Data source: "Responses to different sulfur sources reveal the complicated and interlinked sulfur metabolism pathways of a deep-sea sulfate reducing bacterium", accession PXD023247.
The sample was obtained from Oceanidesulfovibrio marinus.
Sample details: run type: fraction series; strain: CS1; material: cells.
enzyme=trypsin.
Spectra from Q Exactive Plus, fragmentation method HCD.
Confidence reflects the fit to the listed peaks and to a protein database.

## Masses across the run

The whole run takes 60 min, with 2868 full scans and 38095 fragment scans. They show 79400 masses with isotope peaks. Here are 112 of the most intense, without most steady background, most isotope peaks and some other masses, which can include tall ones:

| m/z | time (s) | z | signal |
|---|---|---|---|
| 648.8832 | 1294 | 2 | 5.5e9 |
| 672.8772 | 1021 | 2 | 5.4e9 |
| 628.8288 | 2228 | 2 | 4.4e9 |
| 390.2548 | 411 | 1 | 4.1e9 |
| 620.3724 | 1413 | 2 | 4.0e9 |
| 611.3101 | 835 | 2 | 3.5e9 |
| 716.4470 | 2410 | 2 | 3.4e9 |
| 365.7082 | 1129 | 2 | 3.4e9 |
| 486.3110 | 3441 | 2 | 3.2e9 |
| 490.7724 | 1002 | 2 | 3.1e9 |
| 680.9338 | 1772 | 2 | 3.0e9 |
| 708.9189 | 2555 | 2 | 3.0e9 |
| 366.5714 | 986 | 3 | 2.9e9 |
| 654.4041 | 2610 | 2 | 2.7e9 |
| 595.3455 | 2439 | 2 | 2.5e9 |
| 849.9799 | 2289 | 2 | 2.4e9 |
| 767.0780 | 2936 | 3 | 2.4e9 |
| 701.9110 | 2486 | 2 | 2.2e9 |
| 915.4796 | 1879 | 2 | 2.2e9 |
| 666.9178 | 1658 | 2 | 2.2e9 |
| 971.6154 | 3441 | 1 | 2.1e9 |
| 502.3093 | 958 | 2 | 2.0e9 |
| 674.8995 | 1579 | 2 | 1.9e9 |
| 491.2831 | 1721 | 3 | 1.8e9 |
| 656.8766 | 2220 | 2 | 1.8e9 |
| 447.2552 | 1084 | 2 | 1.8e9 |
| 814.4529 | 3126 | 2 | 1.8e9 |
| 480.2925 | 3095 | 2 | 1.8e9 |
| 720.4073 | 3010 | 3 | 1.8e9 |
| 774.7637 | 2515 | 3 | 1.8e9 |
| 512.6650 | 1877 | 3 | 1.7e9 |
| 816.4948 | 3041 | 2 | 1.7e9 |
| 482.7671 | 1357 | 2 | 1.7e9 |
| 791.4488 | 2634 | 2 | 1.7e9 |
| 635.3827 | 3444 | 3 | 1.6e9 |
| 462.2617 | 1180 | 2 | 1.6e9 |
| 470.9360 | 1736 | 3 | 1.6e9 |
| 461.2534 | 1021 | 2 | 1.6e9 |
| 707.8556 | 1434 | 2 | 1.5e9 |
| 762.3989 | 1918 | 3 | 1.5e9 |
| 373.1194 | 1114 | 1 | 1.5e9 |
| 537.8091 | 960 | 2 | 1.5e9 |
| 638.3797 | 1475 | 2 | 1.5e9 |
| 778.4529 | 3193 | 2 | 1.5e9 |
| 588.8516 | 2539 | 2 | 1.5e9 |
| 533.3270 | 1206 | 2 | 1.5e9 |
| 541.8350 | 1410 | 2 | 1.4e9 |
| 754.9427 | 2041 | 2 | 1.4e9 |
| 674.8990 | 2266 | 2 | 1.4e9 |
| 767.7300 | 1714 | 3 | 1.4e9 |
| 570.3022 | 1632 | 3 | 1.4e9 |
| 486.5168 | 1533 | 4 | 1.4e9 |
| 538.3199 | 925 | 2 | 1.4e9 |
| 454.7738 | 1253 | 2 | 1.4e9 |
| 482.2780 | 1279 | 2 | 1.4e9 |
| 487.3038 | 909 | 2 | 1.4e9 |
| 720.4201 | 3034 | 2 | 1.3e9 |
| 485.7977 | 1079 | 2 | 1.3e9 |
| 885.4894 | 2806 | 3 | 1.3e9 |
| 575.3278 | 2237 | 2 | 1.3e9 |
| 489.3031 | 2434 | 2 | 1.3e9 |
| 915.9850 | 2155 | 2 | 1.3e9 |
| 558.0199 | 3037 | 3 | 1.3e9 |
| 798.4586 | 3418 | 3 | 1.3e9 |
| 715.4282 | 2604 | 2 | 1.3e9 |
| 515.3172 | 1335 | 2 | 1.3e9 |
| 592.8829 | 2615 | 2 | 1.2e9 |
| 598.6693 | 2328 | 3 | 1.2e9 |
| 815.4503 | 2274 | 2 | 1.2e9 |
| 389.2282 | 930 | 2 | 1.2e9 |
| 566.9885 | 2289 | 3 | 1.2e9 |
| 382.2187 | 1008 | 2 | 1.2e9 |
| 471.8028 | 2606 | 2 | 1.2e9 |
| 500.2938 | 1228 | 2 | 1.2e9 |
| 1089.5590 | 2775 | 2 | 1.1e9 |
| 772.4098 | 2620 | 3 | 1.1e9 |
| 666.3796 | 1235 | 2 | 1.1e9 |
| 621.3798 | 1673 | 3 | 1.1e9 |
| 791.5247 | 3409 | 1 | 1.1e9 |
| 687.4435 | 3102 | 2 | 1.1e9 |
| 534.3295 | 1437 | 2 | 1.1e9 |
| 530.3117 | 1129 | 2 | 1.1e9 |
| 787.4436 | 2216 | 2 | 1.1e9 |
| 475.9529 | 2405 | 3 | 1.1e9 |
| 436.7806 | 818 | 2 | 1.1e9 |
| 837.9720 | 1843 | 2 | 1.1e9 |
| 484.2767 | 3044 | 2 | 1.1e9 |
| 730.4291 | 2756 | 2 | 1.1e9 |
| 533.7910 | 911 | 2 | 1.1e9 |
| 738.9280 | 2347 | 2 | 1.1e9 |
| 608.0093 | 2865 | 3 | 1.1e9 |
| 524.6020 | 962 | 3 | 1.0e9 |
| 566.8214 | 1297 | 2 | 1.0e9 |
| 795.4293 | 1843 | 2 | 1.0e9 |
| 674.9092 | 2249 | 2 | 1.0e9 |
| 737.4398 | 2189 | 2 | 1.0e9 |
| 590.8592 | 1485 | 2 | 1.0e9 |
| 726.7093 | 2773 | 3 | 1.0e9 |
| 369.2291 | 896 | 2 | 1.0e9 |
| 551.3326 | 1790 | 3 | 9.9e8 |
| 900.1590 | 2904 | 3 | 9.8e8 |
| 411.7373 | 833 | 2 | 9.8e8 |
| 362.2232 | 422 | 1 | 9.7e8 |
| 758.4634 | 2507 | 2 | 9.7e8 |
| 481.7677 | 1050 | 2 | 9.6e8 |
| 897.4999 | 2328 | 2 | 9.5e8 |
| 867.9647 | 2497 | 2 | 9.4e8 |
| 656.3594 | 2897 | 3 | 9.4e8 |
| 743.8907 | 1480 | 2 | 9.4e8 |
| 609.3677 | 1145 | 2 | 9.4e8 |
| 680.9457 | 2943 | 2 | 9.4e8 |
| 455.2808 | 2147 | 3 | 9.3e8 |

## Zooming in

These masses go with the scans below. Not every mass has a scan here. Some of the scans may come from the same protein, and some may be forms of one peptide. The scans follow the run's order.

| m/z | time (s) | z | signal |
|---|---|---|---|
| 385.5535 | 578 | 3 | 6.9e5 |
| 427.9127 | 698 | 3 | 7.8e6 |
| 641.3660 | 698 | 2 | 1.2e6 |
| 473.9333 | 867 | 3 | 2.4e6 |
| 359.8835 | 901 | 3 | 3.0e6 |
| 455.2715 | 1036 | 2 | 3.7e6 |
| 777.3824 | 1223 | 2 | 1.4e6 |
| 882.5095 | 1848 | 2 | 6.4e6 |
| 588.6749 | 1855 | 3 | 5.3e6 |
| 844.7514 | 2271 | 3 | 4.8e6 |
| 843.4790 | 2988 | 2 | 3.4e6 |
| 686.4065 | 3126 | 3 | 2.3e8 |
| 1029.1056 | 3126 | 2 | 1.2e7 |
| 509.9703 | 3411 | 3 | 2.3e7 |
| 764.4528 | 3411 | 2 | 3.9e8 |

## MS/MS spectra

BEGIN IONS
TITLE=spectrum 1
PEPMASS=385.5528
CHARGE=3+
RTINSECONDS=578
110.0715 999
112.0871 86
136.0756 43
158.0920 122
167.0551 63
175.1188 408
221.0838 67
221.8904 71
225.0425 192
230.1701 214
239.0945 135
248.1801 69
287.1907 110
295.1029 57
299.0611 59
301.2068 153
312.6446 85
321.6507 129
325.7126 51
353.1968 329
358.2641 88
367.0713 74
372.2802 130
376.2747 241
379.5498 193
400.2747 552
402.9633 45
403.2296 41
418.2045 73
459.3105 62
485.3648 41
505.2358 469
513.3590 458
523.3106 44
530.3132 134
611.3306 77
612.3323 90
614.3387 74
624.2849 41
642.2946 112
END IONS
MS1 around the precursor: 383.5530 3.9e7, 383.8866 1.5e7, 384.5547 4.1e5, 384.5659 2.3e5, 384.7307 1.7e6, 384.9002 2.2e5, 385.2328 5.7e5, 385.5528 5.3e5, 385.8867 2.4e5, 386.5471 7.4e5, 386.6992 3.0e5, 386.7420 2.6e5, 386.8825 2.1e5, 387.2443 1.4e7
Best match: (tmt)-AVLHSNER [very strong]
Protein: Phosphoenolpyruvate synthase (E8L03_12530, A0ABX6NJ43)
Ion assignments:
y(1)	175.1188
y(3)	418.2045
y(4)	505.2358
y(5)	642.2946
y(5)²⁺	321.6507
b(1)	301.2068
b(2)	400.2747
b(3)	513.3590
b(4)²⁺	325.7126
y(1)-NH3	158.0920
y(5)-H2O	624.2849
y(5)-H2O²⁺	312.6446
a(2)	372.2802
a(3)	485.3648
parent-H2O³⁺	379.5498
immonium H	110.0715
immonium R-NH3	112.0871
cleaved tag	230.1701

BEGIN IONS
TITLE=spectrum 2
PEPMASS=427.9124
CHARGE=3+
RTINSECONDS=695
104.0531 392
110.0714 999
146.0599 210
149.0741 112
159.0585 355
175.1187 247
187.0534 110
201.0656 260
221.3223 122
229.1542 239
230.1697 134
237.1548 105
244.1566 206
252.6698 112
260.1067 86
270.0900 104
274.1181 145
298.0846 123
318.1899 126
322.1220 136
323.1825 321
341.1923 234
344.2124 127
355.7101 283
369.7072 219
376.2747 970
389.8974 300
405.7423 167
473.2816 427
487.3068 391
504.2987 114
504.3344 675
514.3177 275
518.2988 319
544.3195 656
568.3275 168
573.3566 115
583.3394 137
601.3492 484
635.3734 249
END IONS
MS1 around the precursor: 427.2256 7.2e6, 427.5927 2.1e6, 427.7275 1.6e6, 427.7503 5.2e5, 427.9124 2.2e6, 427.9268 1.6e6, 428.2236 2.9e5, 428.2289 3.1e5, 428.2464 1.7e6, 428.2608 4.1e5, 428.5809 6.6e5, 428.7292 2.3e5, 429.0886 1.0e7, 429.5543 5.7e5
Best match: (tmt)-NLGSHAGQIR [very strong]
Protein: Efflux RND transporter permease subunit (E8L03_18560, A0ABX6NKQ5)
Ion assignments:
y(1)	175.1187
y(4)	473.2816
y(5)	544.3195
y(6)²⁺	341.1923
b(1)	344.2124
b(3)	514.3177
b(4)	601.3492
b(5)²⁺	369.7072
b(4)-H2O	583.3394
a(4)	573.3566
immonium H	110.0714
cleaved tag	230.1697

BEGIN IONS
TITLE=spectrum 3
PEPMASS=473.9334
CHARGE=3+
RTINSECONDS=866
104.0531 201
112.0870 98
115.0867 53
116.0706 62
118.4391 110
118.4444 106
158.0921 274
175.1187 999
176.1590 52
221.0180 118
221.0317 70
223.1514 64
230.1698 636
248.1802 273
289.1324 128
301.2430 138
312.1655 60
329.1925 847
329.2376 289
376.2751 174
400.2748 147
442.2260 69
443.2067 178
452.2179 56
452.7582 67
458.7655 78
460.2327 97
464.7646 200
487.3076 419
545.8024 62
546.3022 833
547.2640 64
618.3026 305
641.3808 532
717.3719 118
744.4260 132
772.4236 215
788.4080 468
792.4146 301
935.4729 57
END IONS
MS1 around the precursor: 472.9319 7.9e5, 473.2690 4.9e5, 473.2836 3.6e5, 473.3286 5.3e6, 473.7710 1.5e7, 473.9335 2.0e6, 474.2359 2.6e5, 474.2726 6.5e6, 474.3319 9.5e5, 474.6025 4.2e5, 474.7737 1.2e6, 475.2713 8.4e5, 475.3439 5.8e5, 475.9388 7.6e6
Best match: unidentified

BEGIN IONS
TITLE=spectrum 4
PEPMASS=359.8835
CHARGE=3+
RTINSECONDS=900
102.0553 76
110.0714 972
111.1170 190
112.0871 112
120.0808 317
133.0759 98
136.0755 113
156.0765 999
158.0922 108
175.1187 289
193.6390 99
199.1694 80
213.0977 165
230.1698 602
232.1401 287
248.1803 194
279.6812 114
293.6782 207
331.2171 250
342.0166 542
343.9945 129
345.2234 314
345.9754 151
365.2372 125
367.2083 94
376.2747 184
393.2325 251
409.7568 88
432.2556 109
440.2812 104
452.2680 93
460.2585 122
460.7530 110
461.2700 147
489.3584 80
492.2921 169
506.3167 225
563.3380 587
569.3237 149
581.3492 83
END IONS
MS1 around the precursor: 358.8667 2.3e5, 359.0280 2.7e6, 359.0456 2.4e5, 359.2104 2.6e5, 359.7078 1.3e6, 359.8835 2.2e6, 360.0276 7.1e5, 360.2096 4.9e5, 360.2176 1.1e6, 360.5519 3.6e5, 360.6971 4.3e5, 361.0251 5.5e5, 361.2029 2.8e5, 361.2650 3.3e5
Best match: (tmt)-RAEFIGR [very strong]
Protein: Phosphoenolpyruvate synthase (E8L03_12530, A0ABX6NJ43)
Ion assignments:
y(1)	175.1187
y(2)	232.1401
y(3)	345.2234
y(4)	492.2921
b(1)²⁺	193.6390
b(3)²⁺	293.6782
b(4)²⁺	367.2083
b(6)²⁺	452.2680
y(1)-NH3	158.0922
b(2)-NH3	440.2812
b(3)-NH3	569.3237
immonium E	102.0553
immonium R-NH3	112.0871
immonium F	120.0808
cleaved tag	230.1698

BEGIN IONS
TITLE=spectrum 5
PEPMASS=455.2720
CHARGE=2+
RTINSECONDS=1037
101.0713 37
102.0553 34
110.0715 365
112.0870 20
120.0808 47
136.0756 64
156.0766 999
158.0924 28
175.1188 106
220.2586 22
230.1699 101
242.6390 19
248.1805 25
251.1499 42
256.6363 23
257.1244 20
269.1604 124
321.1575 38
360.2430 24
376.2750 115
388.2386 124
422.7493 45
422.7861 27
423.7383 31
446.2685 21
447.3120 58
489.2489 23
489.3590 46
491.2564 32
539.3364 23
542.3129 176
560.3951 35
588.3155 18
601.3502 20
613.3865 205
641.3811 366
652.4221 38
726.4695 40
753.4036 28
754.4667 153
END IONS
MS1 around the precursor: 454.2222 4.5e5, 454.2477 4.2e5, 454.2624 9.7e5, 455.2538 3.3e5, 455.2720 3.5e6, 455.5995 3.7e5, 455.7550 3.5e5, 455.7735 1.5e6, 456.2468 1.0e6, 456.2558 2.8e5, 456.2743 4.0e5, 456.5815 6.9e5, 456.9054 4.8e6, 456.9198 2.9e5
Best match: (tmt)-GTPGVLH [strong]
Protein: Tryptophan synthase beta chain (trpB, A0ABX6NHZ3)
Ion assignments:
y(1)	156.0766
y(2)	269.1604
b(2)	388.2386
b(4)	542.3129
b(5)	641.3811
b(6)	754.4667
y(2)-H2O	251.1499
a(2)	360.2430
a(5)	613.3865
a(6)	726.4695
parent-H2O²⁺	446.2685
immonium H	110.0715
cleaved tag	230.1699

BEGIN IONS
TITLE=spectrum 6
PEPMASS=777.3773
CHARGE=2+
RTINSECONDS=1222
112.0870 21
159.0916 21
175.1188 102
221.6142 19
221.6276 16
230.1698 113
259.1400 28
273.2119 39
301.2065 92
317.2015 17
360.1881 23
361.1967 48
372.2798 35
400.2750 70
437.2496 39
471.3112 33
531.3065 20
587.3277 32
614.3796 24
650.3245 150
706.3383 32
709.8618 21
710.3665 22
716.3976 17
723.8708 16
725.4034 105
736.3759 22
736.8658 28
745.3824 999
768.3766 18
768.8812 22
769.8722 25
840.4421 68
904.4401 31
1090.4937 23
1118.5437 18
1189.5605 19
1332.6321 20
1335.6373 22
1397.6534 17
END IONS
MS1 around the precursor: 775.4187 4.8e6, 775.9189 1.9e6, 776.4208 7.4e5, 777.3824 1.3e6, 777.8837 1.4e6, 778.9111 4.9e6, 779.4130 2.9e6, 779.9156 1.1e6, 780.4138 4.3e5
Best match: (tmt)-AVAGNM(ox)DSWTTR [weak]
Protein: Phosphoesterase (DQK91_00190, A0A6P1ZPF0), if the peptide is right
Ion assignments:
y(1)	175.1188
y(5)	650.3245
b(1)	301.2065
b(2)	400.2750
b(3)	471.3112
b(7)	904.4401
y(2)-NH3	259.1400
y(3)-NH3	360.1881
y(10)-CH4SO	1090.4937
y(11)-CH4SO	1189.5605
b(7)-CH4SO	840.4421
a(1)	273.2119
a(2)	372.2798
parent-CH4SO²⁺	745.3824
parent-H2O²⁺	768.3766
immonium R-NH3	112.0870
immonium W	159.0916
cleaved tag	230.1698
parent-H2O²⁺ M+1	768.8812

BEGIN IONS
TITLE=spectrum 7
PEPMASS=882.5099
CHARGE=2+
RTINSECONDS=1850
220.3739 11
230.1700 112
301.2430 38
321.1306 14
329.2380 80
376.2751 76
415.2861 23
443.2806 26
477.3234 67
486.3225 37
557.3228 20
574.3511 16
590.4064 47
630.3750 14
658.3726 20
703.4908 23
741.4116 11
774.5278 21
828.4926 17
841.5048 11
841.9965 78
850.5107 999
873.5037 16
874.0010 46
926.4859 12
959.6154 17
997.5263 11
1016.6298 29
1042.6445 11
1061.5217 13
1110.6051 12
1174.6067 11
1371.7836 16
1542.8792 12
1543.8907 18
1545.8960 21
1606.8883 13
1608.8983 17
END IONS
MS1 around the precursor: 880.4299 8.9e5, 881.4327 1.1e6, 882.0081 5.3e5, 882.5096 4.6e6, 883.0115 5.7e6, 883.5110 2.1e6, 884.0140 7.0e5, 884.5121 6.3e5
Best match: (tmt)-VNNTM(ox)GQALLTK(tmt) [very strong]
Protein: Tryptophan synthase beta chain (trpB, A0ABX6NHZ3)
Ion assignments:
y(1)	376.2751
y(2)	477.3234
y(3)	590.4064
y(4)	703.4908
y(5)	774.5278
y(7)	959.6154
b(1)	329.2380
b(2)	443.2806
b(3)	557.3228
b(4)	658.3726
b(8)	1061.5217
b(9)	1174.6067
y(8)-CH4SO	1042.6445
y(11)-CH4SO	1371.7836
b(5)-CH4SO	741.4116
b(7)-CH4SO	926.4859
b(8)-CH4SO	997.5263
b(9)-CH4SO	1110.6051
a(1)	301.2430
a(2)	415.2861
a(4)	630.3750
parent-CH4SO²⁺	850.5107
parent-H2O²⁺	873.5037
parent-NH3²⁺	874.0010
cleaved tag	230.1700

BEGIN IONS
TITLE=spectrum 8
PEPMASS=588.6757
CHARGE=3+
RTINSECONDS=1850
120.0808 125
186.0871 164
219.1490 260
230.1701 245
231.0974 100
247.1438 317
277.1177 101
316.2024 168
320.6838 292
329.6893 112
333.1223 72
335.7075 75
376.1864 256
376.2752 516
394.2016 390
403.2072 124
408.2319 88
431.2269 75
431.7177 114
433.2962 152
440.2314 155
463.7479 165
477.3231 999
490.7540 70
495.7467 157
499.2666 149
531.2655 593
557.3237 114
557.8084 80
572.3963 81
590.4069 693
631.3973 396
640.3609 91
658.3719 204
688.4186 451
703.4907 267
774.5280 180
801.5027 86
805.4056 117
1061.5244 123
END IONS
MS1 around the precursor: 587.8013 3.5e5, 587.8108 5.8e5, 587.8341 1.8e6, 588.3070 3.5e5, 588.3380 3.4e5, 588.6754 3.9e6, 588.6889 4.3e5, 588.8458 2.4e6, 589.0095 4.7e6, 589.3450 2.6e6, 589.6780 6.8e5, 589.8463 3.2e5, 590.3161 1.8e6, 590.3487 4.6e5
The same neutral mass as scan 7, at another charge and at about the same time. The peaks in common include scan 7's b(3), b(4), b(8), y(1), y(2), y(3), y(4) and y(5).
Best match: (tmt)-VNNTM(ox)GQALLTK(tmt) [very strong]
Protein: Tryptophan synthase beta chain (trpB, A0ABX6NHZ3)
Ion assignments:
y(1)	376.2752
y(2)	477.3231
y(3)	590.4069
y(4)	703.4907
y(5)	774.5280
b(3)	557.3237
b(4)	658.3719
b(5)	805.4056
b(8)	1061.5244
y(3)-H2O	572.3963
b(4)-H2O	640.3609
internal M(ox)GQ	333.1223
cleaved tag	230.1701

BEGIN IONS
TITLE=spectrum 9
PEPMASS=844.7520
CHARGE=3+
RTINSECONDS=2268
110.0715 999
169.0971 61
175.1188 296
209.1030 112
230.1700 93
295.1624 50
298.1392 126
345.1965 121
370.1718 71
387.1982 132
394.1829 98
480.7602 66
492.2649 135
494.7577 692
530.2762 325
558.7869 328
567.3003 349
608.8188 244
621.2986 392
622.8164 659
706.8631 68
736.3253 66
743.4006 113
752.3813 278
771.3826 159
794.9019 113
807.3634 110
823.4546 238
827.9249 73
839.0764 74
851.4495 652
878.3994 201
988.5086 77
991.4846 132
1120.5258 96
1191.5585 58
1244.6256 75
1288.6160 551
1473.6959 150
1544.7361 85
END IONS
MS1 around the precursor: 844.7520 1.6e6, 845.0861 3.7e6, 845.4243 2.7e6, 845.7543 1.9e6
Best match: (tmt)-DFPYVHAGQPAEIAADAYPDR [very strong]
Protein: Efflux transporter periplasmic adaptor subunit (DQK91_16990, A0A6P1ZD36)
Ion assignments:
y(1)	175.1188
y(3)	387.1982
y(5)	621.2986
y(6)	736.3253
y(7)	807.3634
y(8)	878.3994
y(9)	991.4846
y(10)	1120.5258
y(11)	1191.5585
y(12)	1288.6160
y(14)	1473.6959
y(15)	1544.7361
b(1)	345.1965
b(2)	492.2649
b(4)	752.3813
b(5)	851.4495
b(6)	988.5086
b(6)²⁺	494.7577
b(7)²⁺	530.2762
b(8)²⁺	558.7869
b(9)	1244.6256
b(9)²⁺	622.8164
b(11)²⁺	706.8631
b(12)²⁺	771.3826
b(13)²⁺	827.9249
y(3)-NH3	370.1718
a(5)	823.4546
parent-NH3³⁺	839.0764
internal PA	169.0971
internal HA	209.1030
internal PAE	298.1392
internal HAGQ	394.1829
immonium H	110.0715
cleaved tag	230.1700

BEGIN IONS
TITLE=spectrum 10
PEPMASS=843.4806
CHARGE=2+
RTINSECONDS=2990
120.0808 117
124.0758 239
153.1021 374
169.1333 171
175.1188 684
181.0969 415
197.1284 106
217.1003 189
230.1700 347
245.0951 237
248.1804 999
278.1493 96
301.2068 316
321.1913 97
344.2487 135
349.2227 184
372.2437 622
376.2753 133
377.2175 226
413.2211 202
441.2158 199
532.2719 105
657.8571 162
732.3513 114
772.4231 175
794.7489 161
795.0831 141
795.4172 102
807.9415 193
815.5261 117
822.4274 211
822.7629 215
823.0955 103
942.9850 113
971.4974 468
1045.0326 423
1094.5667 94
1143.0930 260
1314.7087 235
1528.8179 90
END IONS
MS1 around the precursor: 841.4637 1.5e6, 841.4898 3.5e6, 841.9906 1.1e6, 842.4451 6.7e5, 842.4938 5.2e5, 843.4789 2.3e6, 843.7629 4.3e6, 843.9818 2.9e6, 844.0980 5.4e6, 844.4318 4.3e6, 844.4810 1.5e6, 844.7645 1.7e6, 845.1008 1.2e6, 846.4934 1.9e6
Best match: (tmt)-AAPPVLSVSELMSR [weak]
Protein: Phosphoenolpyruvate synthase (E8L03_12530, A0ABX6NJ43), if the peptide is right
Ion assignments:
y(1)	175.1188
y(12)	1314.7087
y(12)²⁺	657.8571
b(1)	301.2068
b(2)	372.2437
a(2)	344.2487
cleaved tag	230.1700

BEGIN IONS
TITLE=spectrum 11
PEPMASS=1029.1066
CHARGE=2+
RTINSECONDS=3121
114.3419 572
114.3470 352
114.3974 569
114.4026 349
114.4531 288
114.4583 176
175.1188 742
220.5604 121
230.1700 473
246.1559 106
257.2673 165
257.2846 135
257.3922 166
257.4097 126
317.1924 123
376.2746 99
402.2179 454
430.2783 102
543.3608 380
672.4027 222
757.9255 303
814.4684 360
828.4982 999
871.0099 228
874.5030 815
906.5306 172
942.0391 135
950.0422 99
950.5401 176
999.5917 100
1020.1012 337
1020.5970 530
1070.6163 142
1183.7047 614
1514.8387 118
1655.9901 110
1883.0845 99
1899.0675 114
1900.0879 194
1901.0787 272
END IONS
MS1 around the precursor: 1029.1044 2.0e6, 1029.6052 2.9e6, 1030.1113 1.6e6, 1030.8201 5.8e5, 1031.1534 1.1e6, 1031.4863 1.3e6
Best match: (tmt)-GDK(tmt)DLGIVEEIIAAR [very strong]
Protein: Tryptophan synthase beta chain (trpB, A0ABX6NHZ3)
Ion assignments:
y(1)	175.1188
y(2)	246.1559
y(3)	317.1924
y(4)	430.2783
y(5)	543.3608
y(6)	672.4027
y(10)	1070.6163
y(11)	1183.7047
y(13)	1655.9901
y(13)²⁺	828.4982
b(2)	402.2179
b(4)	874.5030
b(10)	1514.8387
b(10)²⁺	757.9255
b(11)²⁺	814.4684
b(12)²⁺	871.0099
b(13)²⁺	906.5306
b(14)	1883.0845
b(14)²⁺	942.0391
parent-H2O²⁺	1020.1012
parent-NH3²⁺	1020.5970
cleaved tag	230.1700

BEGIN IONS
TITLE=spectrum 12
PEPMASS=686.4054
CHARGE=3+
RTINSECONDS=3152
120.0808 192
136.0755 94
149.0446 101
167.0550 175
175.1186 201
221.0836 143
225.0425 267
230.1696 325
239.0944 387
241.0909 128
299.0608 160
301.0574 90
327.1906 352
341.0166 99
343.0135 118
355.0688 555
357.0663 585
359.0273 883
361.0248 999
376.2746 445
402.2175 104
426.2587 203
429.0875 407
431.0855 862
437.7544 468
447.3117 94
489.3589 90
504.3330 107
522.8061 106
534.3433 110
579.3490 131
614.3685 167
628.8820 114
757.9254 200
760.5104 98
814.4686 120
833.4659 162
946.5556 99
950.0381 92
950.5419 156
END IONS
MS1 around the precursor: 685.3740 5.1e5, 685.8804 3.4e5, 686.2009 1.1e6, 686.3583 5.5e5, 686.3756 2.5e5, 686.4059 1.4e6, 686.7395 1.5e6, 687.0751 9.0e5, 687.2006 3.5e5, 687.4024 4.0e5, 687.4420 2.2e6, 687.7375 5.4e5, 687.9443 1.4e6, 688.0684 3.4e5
Same neutral mass as scan 11, at another charge. Recurring here: that scan's b(2), b(10)²⁺, b(11)²⁺ and y(1).
Best match: (tmt)-GDK(tmt)DLGIVEEIIAAR [strong]
Protein: Tryptophan synthase beta chain (trpB, A0ABX6NHZ3)
Ion assignments:
y(1)	175.1186
b(2)	402.2175
b(4)²⁺	437.7544
b(6)²⁺	522.8061
b(7)²⁺	579.3490
b(8)²⁺	628.8820
b(10)²⁺	757.9254
b(11)²⁺	814.4686
cleaved tag	230.1696

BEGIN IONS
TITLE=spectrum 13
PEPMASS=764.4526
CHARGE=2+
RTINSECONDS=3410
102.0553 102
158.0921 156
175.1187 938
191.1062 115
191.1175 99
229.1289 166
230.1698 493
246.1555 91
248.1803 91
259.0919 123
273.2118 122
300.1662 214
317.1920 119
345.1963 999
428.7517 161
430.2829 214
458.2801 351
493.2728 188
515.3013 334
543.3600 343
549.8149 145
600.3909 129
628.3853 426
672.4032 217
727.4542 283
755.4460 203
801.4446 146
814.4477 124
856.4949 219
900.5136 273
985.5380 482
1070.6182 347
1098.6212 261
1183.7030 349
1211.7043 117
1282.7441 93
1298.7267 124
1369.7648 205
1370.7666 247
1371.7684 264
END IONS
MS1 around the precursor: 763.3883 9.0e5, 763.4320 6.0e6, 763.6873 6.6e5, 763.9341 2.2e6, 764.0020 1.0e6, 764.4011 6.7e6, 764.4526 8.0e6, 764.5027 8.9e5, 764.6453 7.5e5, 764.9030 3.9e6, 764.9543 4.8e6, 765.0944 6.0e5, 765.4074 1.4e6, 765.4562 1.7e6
Compared with scan 11, the neutral mass is about 529.31 Da lighter. The peaks in common include scan 11's y(1), y(2), y(3), y(5), y(6), y(10) and y(11). Shifted by that mass: scan 11's b(4) to 345.1963 (b(1) here), b(10) to 985.5380 (b(7) here).
Best match: (tmt)-DLGIVEEIIAAR [very strong]
Protein: Tryptophan synthase beta chain (trpB, A0ABX6NHZ3)
Ion assignments:
y(1)	175.1187
y(2)	246.1555
y(3)	317.1920
y(5)	543.3600
y(6)	672.4032
y(7)	801.4446
y(8)	900.5136
y(10)	1070.6182
y(11)	1183.7030
b(1)	345.1963
b(2)	458.2801
b(3)	515.3013
b(4)	628.3853
b(5)	727.4542
b(6)	856.4949
b(7)	985.5380
b(8)	1098.6212
b(9)	1211.7043
b(10)	1282.7441
y(1)-NH3	158.0921
y(2)-NH3	229.1289
y(3)-NH3	300.1662
a(4)	600.3909
parent-H2O²⁺	755.4460
internal EE	259.0919
immonium E	102.0553
cleaved tag	230.1698

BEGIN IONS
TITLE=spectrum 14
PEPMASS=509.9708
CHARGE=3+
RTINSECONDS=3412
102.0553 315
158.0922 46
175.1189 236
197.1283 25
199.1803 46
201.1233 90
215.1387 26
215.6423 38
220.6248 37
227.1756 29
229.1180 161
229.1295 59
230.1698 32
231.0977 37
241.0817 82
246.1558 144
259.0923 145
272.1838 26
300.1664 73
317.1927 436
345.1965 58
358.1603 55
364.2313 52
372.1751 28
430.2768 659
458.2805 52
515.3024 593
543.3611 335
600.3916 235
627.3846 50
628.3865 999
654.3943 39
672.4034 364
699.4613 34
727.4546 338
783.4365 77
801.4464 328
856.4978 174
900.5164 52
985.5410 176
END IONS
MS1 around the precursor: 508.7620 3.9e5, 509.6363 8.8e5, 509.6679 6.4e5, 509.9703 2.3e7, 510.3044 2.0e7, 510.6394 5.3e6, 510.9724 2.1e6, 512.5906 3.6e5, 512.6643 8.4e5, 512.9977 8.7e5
The same neutral mass as scan 13, at another charge and at about the same time. Shared peaks include scan 13's b(7), y(1), y(2), y(3), y(5), y(6), y(7) and y(8).
Best match: (tmt)-DLGIVEEIIAAR [very strong]
Protein: Tryptophan synthase beta chain (trpB, A0ABX6NHZ3)
Ion assignments:
y(1)	175.1189
y(2)	246.1558
y(3)	317.1927
y(4)	430.2768
y(4)²⁺	215.6423
y(5)	543.3611
y(5)²⁺	272.1838
y(6)	672.4034
y(7)	801.4464
y(8)	900.5164
b(1)	345.1965
b(2)	458.2805
b(3)	515.3024
b(4)	628.3865
b(5)	727.4546
b(6)	856.4978
b(7)	985.5410
y(1)-NH3	158.0922
y(2)-NH3	229.1295
y(3)-NH3	300.1664
y(6)-H2O	654.3943
y(7)-H2O	783.4365
a(4)	600.3916
a(5)	699.4613
internal II-CO	199.1803
internal VE-CO	201.1233
internal II	227.1756
internal VE	229.1180
internal EE-CO	231.0977
internal EE-H2O	241.0817
internal EE	259.0923
internal VEE	358.1603
internal EEI	372.1751
immonium E	102.0553
cleaved tag	230.1698

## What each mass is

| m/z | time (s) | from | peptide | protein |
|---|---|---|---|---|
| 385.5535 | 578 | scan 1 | (tmt)-AVLHSNER | Phosphoenolpyruvate synthase (A0ABX6NJ43) |
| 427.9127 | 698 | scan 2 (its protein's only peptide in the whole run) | (tmt)-NLGSHAGQIR | Efflux RND transporter permease subunit (A0ABX6NKQ5) (rests on one peptide) |
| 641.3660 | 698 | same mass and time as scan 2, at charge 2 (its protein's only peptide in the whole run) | (tmt)-NLGSHAGQIR | Efflux RND transporter permease subunit (A0ABX6NKQ5) (rests on one peptide) |
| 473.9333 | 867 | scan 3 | unlabelled | - |
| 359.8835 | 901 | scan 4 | (tmt)-RAEFIGR | Phosphoenolpyruvate synthase (A0ABX6NJ43) |
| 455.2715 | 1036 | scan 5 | (tmt)-GTPGVLH | trpB |
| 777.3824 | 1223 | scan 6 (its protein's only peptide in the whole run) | (tmt)-AVAGNM(ox)DSWTTR (only a guess) | Phosphoesterase (A0A6P1ZPF0), if the peptide is right (rests on one peptide) |
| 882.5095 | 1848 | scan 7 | (tmt)-VNNTM(ox)GQALLTK(tmt) | trpB |
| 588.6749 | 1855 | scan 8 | (tmt)-VNNTM(ox)GQALLTK(tmt) | trpB |
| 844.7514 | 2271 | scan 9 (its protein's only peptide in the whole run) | (tmt)-DFPYVHAGQPAEIAADAYPDR | Efflux transporter periplasmic adaptor subunit (A0A6P1ZD36) (rests on one peptide) |
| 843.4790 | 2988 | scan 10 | (tmt)-AAPPVLSVSELMSR (only a guess) | Phosphoenolpyruvate synthase (A0ABX6NJ43), if the peptide is right |
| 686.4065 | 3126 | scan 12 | (tmt)-GDK(tmt)DLGIVEEIIAAR | trpB |
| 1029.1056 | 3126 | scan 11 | (tmt)-GDK(tmt)DLGIVEEIIAAR | trpB |
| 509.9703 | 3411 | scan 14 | (tmt)-DLGIVEEIIAAR | trpB |
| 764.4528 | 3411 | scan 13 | (tmt)-DLGIVEEIIAAR | trpB |

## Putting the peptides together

- Scans 1 and 4: 2 peptides of Phosphoenolpyruvate synthase (E8L03_12530, A0ABX6NJ43). These scans cover residues 33-40 and 762-768 of its 844 residues. Scan 10 may belong here too.
- Scans 5, 7, 8, 11, 12, 13 and 14: 4 peptides of Tryptophan synthase beta chain (trpB, A0ABX6NHZ3). These scans cover residues 93-104, 279-285 and 384-398 of its 402 residues.